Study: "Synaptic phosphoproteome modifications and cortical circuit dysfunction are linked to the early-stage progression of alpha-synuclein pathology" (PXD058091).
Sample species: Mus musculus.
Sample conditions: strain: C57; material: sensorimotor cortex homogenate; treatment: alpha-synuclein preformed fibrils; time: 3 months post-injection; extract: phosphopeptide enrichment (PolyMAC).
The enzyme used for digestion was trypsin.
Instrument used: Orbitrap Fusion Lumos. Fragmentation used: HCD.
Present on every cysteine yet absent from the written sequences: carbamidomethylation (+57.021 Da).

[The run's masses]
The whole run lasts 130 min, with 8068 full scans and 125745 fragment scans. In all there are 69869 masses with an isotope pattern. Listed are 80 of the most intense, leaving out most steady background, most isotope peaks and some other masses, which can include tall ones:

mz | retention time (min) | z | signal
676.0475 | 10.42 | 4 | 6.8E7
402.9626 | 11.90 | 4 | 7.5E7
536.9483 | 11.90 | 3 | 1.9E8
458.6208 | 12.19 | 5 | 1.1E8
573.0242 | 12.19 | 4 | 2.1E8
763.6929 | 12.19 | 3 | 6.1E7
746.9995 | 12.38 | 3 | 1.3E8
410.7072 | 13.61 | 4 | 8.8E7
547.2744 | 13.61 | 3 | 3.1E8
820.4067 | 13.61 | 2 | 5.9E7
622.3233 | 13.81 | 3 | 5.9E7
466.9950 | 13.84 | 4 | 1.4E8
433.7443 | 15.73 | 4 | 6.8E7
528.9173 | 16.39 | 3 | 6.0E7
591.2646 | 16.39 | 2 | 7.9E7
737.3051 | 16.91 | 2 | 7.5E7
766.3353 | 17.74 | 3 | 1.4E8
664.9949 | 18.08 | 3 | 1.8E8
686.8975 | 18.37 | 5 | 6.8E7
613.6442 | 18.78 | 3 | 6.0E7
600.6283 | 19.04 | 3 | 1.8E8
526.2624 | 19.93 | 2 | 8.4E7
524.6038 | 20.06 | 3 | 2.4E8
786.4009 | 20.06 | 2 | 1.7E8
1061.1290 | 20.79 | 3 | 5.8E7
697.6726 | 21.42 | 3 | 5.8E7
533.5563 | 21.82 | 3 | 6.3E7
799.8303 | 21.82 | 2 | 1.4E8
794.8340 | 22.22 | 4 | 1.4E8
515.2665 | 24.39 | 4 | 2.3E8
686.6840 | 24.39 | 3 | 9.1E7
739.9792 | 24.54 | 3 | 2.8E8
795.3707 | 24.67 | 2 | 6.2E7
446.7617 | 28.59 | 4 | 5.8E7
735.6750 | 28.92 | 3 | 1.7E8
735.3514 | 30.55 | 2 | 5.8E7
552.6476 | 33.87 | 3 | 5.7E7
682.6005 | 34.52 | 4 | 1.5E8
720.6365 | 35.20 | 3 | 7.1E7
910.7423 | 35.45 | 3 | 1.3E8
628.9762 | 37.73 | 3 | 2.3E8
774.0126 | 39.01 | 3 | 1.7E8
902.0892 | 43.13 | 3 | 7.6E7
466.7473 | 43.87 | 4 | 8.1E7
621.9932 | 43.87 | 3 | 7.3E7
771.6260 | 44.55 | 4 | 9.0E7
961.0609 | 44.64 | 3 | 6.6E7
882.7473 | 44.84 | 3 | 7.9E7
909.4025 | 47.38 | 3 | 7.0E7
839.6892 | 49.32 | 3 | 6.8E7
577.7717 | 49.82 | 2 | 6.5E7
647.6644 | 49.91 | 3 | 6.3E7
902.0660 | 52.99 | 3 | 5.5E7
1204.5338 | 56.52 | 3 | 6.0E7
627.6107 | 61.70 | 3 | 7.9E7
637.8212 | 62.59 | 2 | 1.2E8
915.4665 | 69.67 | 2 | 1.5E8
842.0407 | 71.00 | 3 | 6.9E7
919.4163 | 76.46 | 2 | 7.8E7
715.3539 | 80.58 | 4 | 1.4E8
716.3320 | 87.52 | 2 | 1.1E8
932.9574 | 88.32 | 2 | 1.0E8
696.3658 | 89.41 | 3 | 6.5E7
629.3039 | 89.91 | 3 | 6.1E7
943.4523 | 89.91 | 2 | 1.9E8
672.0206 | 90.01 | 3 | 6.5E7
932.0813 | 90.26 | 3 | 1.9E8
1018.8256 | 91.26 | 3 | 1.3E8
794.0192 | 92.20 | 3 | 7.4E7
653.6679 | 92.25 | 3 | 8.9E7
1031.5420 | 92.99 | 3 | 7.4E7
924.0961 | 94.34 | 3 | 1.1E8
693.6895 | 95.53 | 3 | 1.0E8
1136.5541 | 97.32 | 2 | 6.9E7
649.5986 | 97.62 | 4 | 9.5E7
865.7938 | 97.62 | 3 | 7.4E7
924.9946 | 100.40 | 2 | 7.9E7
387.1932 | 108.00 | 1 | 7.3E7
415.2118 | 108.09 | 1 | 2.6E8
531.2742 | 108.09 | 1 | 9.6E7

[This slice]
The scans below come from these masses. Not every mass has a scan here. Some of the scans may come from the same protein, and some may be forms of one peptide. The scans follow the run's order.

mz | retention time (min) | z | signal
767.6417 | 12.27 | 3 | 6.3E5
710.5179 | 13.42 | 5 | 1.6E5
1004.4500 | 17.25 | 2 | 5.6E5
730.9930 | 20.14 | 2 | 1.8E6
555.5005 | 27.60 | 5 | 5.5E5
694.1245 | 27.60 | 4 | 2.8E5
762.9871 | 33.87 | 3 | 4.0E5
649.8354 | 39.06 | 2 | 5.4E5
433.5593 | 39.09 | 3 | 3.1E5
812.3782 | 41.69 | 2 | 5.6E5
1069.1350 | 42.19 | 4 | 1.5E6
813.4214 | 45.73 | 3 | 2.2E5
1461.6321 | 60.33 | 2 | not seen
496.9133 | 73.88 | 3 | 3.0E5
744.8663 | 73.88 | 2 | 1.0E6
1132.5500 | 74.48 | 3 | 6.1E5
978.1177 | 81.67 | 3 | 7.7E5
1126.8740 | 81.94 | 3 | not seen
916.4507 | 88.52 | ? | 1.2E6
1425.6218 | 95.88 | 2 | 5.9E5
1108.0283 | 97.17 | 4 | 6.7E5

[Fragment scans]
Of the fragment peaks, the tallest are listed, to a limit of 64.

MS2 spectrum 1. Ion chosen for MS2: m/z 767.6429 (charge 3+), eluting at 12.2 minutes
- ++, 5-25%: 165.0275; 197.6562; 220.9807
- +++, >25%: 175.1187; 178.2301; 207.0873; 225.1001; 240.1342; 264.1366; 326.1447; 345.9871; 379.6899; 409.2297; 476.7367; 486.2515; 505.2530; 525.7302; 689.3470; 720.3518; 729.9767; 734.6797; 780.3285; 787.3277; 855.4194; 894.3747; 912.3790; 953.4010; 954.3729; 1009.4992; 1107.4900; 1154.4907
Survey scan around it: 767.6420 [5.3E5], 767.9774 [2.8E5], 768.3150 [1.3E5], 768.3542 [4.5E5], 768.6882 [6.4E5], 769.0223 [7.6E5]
Proposed sequence: HSTPSNSSNPSGPPS[Phospho]PNS[Phospho]PHR (probable)
Source protein: Serine/threonine-protein kinase MRCK beta (Cdc42bpb, Q7TT50)
Peak identities:
y_1	175.1187
b_2-H2O	207.0873
b_2	225.1001
b_3	326.1447
y_3	409.2297
y_9-H3PO4^2	525.7302
y_6-H3PO4	689.3470
b_8-H2O	780.3285
y_6	787.3277
b_9-H2O	894.3747
b_9	912.3790
y_8-H3PO4	953.4010

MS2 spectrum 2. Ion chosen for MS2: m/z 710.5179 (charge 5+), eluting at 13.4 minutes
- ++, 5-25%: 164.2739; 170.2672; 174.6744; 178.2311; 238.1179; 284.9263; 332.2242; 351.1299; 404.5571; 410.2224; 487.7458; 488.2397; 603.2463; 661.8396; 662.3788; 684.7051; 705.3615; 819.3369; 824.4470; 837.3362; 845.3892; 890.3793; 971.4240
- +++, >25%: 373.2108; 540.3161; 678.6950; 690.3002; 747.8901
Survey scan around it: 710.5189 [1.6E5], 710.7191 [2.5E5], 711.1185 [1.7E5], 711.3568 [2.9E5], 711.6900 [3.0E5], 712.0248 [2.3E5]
Proposed sequence: KPQKPVKEEQSGPVDEKGNDS[Phospho]DGEAESDDPEK (possible); or KPQKPVKEEQS[Phospho]GPVDEKGNDSDGEAESDDPEK (unlikely)
Source protein: Vacuolar protein sorting-associated protein 4B (Vps4b, P46467), if the peptide is right
Peak identities (top candidate):
y_3	373.2108
y_4	488.2397
y_6	690.3002
y_7	819.3369
b_15^2	824.4470
y_8	890.3793

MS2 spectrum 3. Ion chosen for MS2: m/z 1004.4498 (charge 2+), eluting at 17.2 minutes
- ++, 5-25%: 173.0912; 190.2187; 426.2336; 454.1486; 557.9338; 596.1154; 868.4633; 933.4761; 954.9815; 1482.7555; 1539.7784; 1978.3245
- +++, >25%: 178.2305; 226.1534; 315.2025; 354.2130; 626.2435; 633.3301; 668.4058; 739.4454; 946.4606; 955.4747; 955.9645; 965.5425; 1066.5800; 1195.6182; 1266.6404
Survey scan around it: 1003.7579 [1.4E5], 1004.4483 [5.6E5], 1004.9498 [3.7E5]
Proposed sequence: TAS[Phospho]EGSEAETPEAPKQPAK (likely); or TASEGS[Phospho]EAETPEAPKQPAK (unlikely); or T[Phospho]ASEGSEAETPEAPKQPAK (unlikely)
Source protein: La-related protein 7 (Larp7, Q05CL8)
Peak identities (top candidate):
b_2	173.0912
int PK	226.1534
y_3	315.2025
int PKQ	354.2130
y_4-NH3	426.2336
y_6	668.4058
y_7	739.4454
precursor-H3PO4^2	955.4747
y_9	965.5425
y_10	1066.5800
y_11	1195.6182
y_14	1482.7555
y_15	1539.7784

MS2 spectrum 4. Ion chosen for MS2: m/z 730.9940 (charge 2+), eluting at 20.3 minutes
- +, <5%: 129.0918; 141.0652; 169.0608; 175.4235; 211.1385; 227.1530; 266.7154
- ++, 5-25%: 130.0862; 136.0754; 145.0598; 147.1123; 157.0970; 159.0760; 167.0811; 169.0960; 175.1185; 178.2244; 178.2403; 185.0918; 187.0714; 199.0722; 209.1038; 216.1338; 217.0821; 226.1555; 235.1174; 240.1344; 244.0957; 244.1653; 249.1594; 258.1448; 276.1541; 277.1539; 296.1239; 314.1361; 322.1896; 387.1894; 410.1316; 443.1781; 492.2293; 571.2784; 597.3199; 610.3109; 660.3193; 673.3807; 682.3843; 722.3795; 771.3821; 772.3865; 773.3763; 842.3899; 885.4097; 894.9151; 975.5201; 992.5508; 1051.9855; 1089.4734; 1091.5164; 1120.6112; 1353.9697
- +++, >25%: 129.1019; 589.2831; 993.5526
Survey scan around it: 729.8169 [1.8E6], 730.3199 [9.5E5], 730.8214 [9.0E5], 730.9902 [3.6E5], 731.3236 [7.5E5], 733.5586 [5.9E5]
Proposed sequence: no peptide assigned

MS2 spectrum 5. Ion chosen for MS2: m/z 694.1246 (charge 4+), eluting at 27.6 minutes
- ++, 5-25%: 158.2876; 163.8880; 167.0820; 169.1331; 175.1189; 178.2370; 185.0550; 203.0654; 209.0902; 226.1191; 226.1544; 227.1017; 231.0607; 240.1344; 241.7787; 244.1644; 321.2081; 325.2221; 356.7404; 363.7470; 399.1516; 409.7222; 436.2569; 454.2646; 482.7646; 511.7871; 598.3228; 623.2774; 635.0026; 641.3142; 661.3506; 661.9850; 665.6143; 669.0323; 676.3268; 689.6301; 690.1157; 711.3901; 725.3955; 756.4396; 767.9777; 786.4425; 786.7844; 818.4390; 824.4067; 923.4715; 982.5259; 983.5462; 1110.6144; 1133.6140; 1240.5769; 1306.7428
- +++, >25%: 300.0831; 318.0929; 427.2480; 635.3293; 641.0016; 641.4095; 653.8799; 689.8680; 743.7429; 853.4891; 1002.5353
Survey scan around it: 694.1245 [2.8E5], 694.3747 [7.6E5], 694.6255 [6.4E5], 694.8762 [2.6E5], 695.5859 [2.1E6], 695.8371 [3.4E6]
Proposed sequence: DDSVKPKPEEDVKPVKEPDIRPQK (confident)
Source protein: BRO1 domain-containing protein BROX (Brox, Q8K2Q7)
Peak identities:
a_2	203.0654
int PE-H2O	209.0902
int PQ	226.1191
int KP	226.1544
int PE	227.1017
b_2	231.0607
b_3-H2O	300.0831
b_3	318.0929
y_5^2	321.2081
int VKP	325.2221
b_4-H2O	399.1516
y_7^2	427.2480
y_11^3	436.2569
int PVKE	454.2646
y_8-H2O^2	482.7646
b_17^3	641.0016
y_5	641.4095
y_11^2	653.8799
precursor-H2O^4	689.6301
precursor-NH3^4	689.8680
precursor-NH3^4 13C	690.1157
y_18^3	711.3901
y_19^3	743.7429
y_6	756.4396
y_20^3	786.4425
y_7	853.4891
y_8	982.5259
y_17^2	1002.5353
y_9	1110.6144
b_11	1240.5769
y_11	1306.7428

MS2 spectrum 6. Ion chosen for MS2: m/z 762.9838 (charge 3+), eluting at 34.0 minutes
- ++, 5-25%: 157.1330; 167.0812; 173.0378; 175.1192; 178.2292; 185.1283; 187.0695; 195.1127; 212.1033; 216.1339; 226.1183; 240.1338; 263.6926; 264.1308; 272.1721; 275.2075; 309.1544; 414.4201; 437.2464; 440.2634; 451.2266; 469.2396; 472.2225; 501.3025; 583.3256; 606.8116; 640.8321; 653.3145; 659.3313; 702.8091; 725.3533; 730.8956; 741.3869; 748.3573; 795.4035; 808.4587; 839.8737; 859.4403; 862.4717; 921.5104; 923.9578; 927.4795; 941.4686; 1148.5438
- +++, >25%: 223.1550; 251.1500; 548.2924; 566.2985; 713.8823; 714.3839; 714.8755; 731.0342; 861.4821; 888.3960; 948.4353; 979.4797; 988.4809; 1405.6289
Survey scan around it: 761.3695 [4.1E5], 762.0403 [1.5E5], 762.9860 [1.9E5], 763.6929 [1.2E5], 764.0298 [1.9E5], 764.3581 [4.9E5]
Proposed sequence: AIS[Phospho]CPSGEPCSLAESDDRQK (probable)
Source protein: Exophilin-5 (Exph5, Q0VAV2)
Peak identities:
a_2	157.1330
b_2	185.1283
y_6	748.3573
y_15^2	839.8737
y_16^2	888.3960
y_8	948.4353
y_10	1148.5438
y_12	1405.6289

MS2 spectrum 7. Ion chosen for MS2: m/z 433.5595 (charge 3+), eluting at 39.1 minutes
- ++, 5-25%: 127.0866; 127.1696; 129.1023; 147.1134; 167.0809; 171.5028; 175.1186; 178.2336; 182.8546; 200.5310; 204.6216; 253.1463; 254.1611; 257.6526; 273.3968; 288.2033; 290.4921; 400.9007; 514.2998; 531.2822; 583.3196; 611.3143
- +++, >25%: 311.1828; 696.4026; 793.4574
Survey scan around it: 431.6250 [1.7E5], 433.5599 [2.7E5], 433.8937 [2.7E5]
Proposed sequence: RPGPPLS[Phospho]PEIR (confident)
Source protein: Chromosome alignment-maintaining phosphoprotein 1 (Champ1, Q8K327)
Peak identities:
y_1	175.1186
b_4^2	204.6216
b_5^2	253.1463
b_2	254.1611
y_4^2	257.6526
y_2	288.2033
b_3	311.1828
precursor-H3PO4^3	400.9007
y_4	514.2998
y_5-H3PO4	583.3196
y_6-H3PO4	696.4026
y_7-H3PO4	793.4574

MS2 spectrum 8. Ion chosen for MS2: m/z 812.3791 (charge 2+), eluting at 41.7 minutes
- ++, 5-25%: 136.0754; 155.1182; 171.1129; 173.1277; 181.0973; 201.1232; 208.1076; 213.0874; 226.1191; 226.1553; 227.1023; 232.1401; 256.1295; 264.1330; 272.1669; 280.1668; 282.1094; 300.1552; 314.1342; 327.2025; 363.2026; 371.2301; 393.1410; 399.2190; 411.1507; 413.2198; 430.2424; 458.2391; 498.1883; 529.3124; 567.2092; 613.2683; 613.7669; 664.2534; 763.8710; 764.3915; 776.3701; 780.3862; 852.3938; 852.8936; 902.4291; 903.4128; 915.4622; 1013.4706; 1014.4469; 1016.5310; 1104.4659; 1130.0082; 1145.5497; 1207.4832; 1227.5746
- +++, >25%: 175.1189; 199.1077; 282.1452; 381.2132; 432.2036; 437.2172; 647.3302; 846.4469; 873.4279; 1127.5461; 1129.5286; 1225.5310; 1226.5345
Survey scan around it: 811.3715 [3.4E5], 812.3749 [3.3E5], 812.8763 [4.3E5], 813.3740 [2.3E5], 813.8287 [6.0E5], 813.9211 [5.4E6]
Proposed sequence: TPTVPDS[Phospho]PGYVGPTR (confident)
Source protein: Protein MTSS 2 (Mtss2, Q6P9S0)
Peak identities:
imm(Y)	136.0754
a_2	171.1129
int TV-CO	173.1277
y_1	175.1189
b_2-H2O	181.0973
b_2	199.1077
int TV	201.1232
int PD	213.0874
int GPT	256.1295
b_3-H2O	282.1452
b_3	300.1552
a_4	371.2301
b_4-H2O	381.2132
b_4	399.2190
y_4-NH3	413.2198
y_4	430.2424
y_9-H3PO4^2	458.2391
y_5	529.3124
y_11^2	613.2683
y_11^2 13C	613.7669
y_8	846.4469
y_9-H3PO4	915.4622
y_11-H3PO4	1127.5461
y_11	1225.5310
y_11 13C	1226.5345

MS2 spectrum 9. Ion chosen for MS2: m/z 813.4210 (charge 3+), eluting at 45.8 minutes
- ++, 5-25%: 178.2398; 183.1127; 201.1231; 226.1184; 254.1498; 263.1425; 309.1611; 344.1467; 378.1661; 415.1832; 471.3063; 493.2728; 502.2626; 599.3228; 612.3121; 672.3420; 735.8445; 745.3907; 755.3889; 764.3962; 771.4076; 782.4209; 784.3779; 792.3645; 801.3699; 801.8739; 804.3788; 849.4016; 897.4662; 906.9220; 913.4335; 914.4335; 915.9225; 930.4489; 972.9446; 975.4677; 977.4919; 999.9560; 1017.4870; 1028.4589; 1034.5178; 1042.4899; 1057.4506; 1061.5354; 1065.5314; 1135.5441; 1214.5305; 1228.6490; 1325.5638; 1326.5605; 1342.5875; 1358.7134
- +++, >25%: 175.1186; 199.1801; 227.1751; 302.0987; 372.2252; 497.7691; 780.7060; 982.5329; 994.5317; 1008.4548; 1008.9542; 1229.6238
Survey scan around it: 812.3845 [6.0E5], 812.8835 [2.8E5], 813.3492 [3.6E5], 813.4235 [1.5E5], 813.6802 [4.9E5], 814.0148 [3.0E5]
Proposed sequence: LSAVSSRPTT[Phospho]PPVAPPQAVSGPNK (possible); or LSAVS[Phospho]SRPTTPPVAPPQAVSGPNK (unlikely); or LSAVSSRPT[Phospho]TPPVAPPQAVSGPNK (unlikely); or LSAVSS[Phospho]RPTTPPVAPPQAVSGPNK (unlikely)
Source protein: Transcription initiation factor TFIID subunit 9B (Taf9b, Q6NZA9)
Peak identities (top candidate):
b_2-H2O	183.1127
b_2	201.1231
b_3-H2O	254.1498
y_10^2	497.7691
y_5	502.2626
y_8-H2O	782.4209
b_10-H3PO4	982.5329
y_10	994.5317
y_20^2	1034.5178

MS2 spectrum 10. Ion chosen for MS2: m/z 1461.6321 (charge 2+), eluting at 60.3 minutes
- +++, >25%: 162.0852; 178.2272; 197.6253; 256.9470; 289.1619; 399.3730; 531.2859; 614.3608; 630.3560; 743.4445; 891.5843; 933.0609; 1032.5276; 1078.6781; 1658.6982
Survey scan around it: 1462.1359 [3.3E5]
Proposed sequence: LTGPSSVGPGPTDPDS[Phospho]DDDSSDLVIENR (possible)
Source protein: Partitioning defective 6 homolog alpha (Pard6a, Q9Z101), if the peptide is right
Peak identities:
y_2	289.1619
y_4	531.2859
y_5	630.3560
y_6	743.4445
y_9	1032.5276
y_15-H3PO4	1658.6982

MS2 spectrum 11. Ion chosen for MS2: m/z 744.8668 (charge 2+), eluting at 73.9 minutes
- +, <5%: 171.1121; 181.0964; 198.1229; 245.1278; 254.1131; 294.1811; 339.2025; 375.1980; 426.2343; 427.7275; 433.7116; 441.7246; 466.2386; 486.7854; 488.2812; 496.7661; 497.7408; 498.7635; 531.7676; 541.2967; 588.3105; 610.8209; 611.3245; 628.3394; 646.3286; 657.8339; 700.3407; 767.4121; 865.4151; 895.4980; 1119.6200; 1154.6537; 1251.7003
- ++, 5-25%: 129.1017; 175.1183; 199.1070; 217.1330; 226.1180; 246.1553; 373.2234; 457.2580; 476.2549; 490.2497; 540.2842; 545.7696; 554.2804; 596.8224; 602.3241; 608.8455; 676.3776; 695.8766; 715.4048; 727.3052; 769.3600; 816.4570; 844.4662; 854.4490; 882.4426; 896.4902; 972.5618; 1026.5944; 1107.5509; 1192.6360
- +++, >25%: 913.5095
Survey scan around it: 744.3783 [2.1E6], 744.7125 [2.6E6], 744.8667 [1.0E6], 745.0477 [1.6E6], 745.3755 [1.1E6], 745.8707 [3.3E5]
Proposed sequence: SSPFKVS[Phospho]PLSFGR (confident)
Source protein: Caveolae-associated protein 2 (Cavin2, Q63918)
Peak identities:
y_1	175.1183
b_3-H2O	254.1131
y_4	466.2386
y_9-H3PO4^2	486.7854
y_11-H3PO4^2	608.8455
b_6-H2O	628.3394
y_11^2	657.8339
y_6	676.3776
precursor-H3PO4^2	695.8766
y_8-H3PO4	844.4662
y_9-H3PO4	972.5618
y_10-H3PO4	1119.6200

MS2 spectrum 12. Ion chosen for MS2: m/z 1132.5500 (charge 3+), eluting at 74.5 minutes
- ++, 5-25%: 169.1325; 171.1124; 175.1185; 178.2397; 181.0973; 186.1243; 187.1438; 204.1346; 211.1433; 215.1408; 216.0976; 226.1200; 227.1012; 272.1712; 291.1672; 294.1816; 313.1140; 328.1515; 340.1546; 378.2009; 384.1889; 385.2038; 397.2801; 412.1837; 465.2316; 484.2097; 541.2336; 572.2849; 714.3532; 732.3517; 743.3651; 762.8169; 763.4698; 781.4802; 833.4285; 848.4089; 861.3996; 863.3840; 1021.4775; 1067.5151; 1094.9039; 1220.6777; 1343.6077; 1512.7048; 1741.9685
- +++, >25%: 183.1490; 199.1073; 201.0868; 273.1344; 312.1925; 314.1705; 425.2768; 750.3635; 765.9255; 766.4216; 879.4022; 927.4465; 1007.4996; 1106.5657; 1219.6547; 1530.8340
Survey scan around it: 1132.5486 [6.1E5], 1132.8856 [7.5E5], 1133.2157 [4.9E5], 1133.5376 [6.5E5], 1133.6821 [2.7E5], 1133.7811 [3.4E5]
Proposed sequence: QSNVEDS[Phospho]PEKTCSIPIPTIIVKEPSTSSSGK (likely); or QSNVEDSPEKTCS[Phospho]IPIPTIIVKEPSTSSSGK (unlikely); or QSNVEDSPEKT[Phospho]CSIPIPTIIVKEPSTSSSGK (unlikely)
Source protein: SH3 and multiple ankyrin repeat domains protein 2 (Shank2, Q80Z38)
Peak identities (top candidate):
y_2-H2O	186.1243
y_2	204.1346
b_2	216.0976
y_3	291.1672
int IPT-H2O	294.1816
int IPT	312.1925
b_3-NH3	313.1140
y_4	378.2009
b_4-NH3	412.1837
int IPTI	425.2768
y_5	465.2316
b_5-NH3	541.2336
y_8-H2O	732.3517
y_8	750.3635
y_15^2	765.9255
y_15^2 13C	766.4216
y_9-H2O	861.3996
y_9	879.4022
y_10	1007.4996
y_11	1106.5657
y_12	1219.6547
y_15	1530.8340

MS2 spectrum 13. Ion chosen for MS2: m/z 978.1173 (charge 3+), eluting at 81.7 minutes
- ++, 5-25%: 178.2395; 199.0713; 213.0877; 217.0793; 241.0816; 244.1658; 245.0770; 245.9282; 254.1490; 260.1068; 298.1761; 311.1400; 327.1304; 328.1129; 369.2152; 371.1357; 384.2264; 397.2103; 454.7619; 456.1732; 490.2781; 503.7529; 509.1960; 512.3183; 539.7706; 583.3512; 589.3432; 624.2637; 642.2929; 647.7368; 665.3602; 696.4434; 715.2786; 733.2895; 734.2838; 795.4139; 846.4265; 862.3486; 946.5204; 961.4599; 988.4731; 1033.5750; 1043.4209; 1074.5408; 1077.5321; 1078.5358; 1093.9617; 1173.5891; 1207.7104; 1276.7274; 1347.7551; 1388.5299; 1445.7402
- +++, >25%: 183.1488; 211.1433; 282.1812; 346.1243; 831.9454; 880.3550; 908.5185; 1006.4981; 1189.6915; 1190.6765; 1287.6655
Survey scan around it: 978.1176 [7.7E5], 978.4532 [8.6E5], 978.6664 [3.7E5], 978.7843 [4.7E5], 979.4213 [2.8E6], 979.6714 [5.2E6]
Proposed sequence: AGSEECVFYTDEVASPLAPDLAKAS[Phospho]PK (confident)
Source protein: Protein MTSS 2 (Mtss2, Q6P9S0)
Peak identities:
int PL-CO	183.1488
int PL	211.1433
int PD	213.0877
y_2	244.1658
int DE	245.0770
int CV	260.1068
int PLA	282.1812
int SPL	298.1761
int FY	311.1400
b_4-H2O	327.1304
int SEE-H2O	328.1129
int SEE	346.1243
int ASPL	369.2152
y_4-H3PO4	384.2264
int LAPD	397.2103
y_9-H3PO4^2	454.7619
b_5-H2O	456.1732
y_10-H3PO4^2	490.2781
y_9^2	503.7529
y_5-H3PO4	512.3183
y_6-H3PO4	583.3512
y_7-H3PO4	696.4434
b_7-H2O	715.2786
b_7	733.2895
b_8-H2O	862.3486
b_8	880.3550
y_9-H3PO4	908.5185
y_9-H2O	988.4731
y_9	1006.4981
b_9	1043.4209
y_10	1077.5321
y_10 13C	1078.5358
y_11-NH3	1173.5891
y_12-H3PO4	1189.6915
y_13-H3PO4	1276.7274
y_12	1287.6655
y_14-H3PO4	1347.7551
b_12	1388.5299
y_14	1445.7402

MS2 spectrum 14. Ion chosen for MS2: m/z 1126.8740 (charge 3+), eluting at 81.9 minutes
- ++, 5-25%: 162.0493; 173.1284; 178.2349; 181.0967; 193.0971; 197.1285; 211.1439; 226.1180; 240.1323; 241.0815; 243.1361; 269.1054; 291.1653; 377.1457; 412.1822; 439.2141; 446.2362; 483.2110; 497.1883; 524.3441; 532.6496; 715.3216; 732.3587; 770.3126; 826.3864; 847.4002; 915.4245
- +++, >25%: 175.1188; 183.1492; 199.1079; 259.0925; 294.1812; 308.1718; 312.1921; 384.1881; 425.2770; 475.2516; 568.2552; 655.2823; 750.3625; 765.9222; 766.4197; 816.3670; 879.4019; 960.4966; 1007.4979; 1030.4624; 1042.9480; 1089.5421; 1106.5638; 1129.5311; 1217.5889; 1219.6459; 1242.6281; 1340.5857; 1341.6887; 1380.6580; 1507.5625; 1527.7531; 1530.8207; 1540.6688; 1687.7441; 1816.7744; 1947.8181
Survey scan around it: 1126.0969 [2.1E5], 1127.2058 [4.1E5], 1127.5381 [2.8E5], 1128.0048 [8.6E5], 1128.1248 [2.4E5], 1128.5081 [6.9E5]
Proposed sequence: [Gln->pyro-Glu]-QSNVEDS[Phospho]PEKTCSIPIPTIIVKEPSTSSSGK (possible); or [Gln->pyro-Glu]-QSNVEDSPEKTCS[Phospho]IPIPTIIVKEPSTSSSGK (unlikely); or [Gln->pyro-Glu]-QSNVEDSPEKT[Phospho]CSIPIPTIIVKEPSTSSSGK (unlikely)
Source protein: SH3 and multiple ankyrin repeat domains protein 2 (Shank2, Q80Z38)
Peak identities (top candidate):
y_3	291.1653
int IPT-H2O	294.1812
int IPT	312.1921
a_4	384.1881
b_4	412.1822
int IPTI	425.2770
int PTIIV	524.3441
y_8-H2O	732.3587
y_8	750.3625
y_15^2	765.9222
y_15^2 13C	766.4197
y_9	879.4019
y_10	1007.4979
y_11-NH3	1089.5421
y_11	1106.5638
y_12	1219.6459
y_15	1530.8207
b_14-H3PO4	1540.6688

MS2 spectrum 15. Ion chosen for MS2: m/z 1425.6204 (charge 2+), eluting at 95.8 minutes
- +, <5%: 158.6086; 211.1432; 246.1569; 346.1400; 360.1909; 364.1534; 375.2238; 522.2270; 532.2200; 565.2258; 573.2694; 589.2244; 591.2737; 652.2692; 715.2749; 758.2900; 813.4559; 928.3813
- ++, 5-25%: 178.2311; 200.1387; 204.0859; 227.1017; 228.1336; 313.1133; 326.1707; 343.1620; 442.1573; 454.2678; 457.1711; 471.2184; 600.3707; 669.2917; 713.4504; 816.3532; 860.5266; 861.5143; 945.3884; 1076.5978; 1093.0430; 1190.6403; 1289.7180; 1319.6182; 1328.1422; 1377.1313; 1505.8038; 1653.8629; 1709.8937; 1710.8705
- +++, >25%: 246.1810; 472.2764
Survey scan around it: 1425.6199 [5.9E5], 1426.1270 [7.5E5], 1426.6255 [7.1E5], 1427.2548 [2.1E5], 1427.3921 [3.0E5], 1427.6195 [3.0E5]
Proposed sequence: NIDQS[Phospho]EFEGFS[Phospho]FVNSEFLKPEVK (confident)
Source protein: Isoform Beta-II of Protein kinase C beta type (Prkcb, P68404-2)
Peak identities:
a_2	200.1387
int PE	227.1017
b_2	228.1336
y_2	246.1810
int PEV	326.1707
b_3	343.1620
y_3	375.2238
y_4-H2O	454.2678
b_4	471.2184
y_4	472.2764
y_5	600.3707
y_6	713.4504
b_7-H3PO4	816.3532
y_7	860.5266
b_8-H3PO4	945.3884
y_9	1076.5978
y_10	1190.6403
y_11	1289.7180
y_22-H3PO4^2	1319.6182
y_13-H3PO4	1505.8038
y_15-H3PO4	1709.8937

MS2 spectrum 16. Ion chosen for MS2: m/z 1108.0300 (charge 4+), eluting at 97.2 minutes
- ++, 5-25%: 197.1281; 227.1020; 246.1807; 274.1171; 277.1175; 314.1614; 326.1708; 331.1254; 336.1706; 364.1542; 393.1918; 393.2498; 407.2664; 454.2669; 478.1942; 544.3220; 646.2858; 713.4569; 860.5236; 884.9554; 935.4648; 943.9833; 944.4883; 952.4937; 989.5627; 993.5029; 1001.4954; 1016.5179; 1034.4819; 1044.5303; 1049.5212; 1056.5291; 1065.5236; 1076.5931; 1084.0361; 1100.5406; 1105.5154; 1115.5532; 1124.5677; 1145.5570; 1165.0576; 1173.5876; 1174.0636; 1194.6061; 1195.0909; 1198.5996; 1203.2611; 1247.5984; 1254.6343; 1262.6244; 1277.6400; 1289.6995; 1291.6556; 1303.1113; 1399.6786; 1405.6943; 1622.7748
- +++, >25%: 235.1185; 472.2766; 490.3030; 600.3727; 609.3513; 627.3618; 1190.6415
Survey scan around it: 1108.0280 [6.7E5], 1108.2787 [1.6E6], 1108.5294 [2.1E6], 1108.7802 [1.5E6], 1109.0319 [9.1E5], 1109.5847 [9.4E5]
Relative to scan 15, the neutral mass is about 1578.86 Da heavier. Recurring here: that scan's y_2, y_4, y_5, y_6, y_7, y_9, y_10 and y_11.
Proposed sequence: HPPVLT[Phospho]PPDQEVIRNIDQSEFEGFS[Phospho]FVNSEFLKPEVK (confident)
Source protein: Isoform Beta-II of Protein kinase C beta type (Prkcb, P68404-2)
Peak identities:
int PV	197.1281
int PE	227.1020
b_2	235.1185
y_2	246.1807
int EF	277.1175
b_3-H2O	314.1614
int PEV	326.1708
int DQS	331.1254
int PPVL	407.2664
y_4-H2O	454.2669
y_4	472.2766
int NSEF	478.1942
b_5	544.3220
y_5	600.3727
b_6-H3PO4	627.3618
b_11^2	646.2858
y_6	713.4569
y_7	860.5236
b_16-NH3^2	935.4648
b_16^2	943.9833
b_16^2 13C	944.4883
b_17-H3PO4^2	952.4937
y_8	989.5627
y_17-H3PO4^2	993.5029
b_17^2	1001.4954
b_9	1034.4819
b_18-H2O^2	1056.5291
b_18^2	1065.5236
y_9	1076.5931
b_19-NH3^2	1100.5406
b_20-H3PO4^2	1124.5677
b_20-NH3^2	1165.0576
y_10	1190.6415
b_22-H3PO4^2	1262.6244
y_11	1289.6995
b_22-NH3^2	1303.1113

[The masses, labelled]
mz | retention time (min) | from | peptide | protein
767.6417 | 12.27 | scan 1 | HSTPSNSSNPSGPPS[Phospho]PNS[Phospho]PHR | Cdc42bpb
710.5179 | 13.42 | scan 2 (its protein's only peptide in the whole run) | KPQKPVKEEQSGPVDEKGNDS[Phospho]DGEAESDDPEK (uncertain) | Vps4b, if the peptide is right (rests on one peptide)
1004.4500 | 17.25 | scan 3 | TAS[Phospho]EGSEAETPEAPKQPAK (site uncertain) | Larp7
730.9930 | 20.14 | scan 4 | not assigned | -
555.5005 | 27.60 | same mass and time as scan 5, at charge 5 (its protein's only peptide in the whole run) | DDSVKPKPEEDVKPVKEPDIRPQK | Brox (rests on one peptide)
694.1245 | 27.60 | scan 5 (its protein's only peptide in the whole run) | DDSVKPKPEEDVKPVKEPDIRPQK | Brox (rests on one peptide)
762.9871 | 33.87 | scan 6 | AIS[Phospho]CPSGEPCSLAESDDRQK | Exph5
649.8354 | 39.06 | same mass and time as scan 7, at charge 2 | RPGPPLS[Phospho]PEIR | Champ1
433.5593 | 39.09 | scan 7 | RPGPPLS[Phospho]PEIR | Champ1
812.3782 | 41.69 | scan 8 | TPTVPDS[Phospho]PGYVGPTR | Mtss2
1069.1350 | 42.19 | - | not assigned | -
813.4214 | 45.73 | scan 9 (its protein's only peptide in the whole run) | LSAVSSRPTT[Phospho]PPVAPPQAVSGPNK (site uncertain) | Taf9b (rests on one peptide)
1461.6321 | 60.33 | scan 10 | LTGPSSVGPGPTDPDS[Phospho]DDDSSDLVIENR (uncertain) | Pard6a, if the peptide is right
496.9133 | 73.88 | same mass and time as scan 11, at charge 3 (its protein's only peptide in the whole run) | SSPFKVS[Phospho]PLSFGR | Cavin2 (rests on one peptide)
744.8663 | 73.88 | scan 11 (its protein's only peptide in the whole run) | SSPFKVS[Phospho]PLSFGR | Cavin2 (rests on one peptide)
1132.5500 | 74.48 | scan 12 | QSNVEDS[Phospho]PEKTCSIPIPTIIVKEPSTSSSGK (site uncertain) | Shank2
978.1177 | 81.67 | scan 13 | AGSEECVFYTDEVASPLAPDLAKAS[Phospho]PK | Mtss2
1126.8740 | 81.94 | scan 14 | [Gln->pyro-Glu]-QSNVEDS[Phospho]PEKTCSIPIPTIIVKEPSTSSSGK (site uncertain) | Shank2
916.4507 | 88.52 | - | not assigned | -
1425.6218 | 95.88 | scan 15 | NIDQS[Phospho]EFEGFS[Phospho]FVNSEFLKPEVK | Prkcb
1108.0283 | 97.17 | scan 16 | HPPVLT[Phospho]PPDQEVIRNIDQSEFEGFS[Phospho]FVNSEFLKPEVK | Prkcb

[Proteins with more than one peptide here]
- Scans 8 and 13: 2 peptides of Protein MTSS 2 (Mtss2, Q6P9S0). These scans cover residues 558-599 of its 715 residues.
- Scans 15 and 16: 2 peptides of Isoform Beta-II of Protein kinase C beta type (Prkcb, P68404-2). These scans cover residues 636-672 of its 673 residues.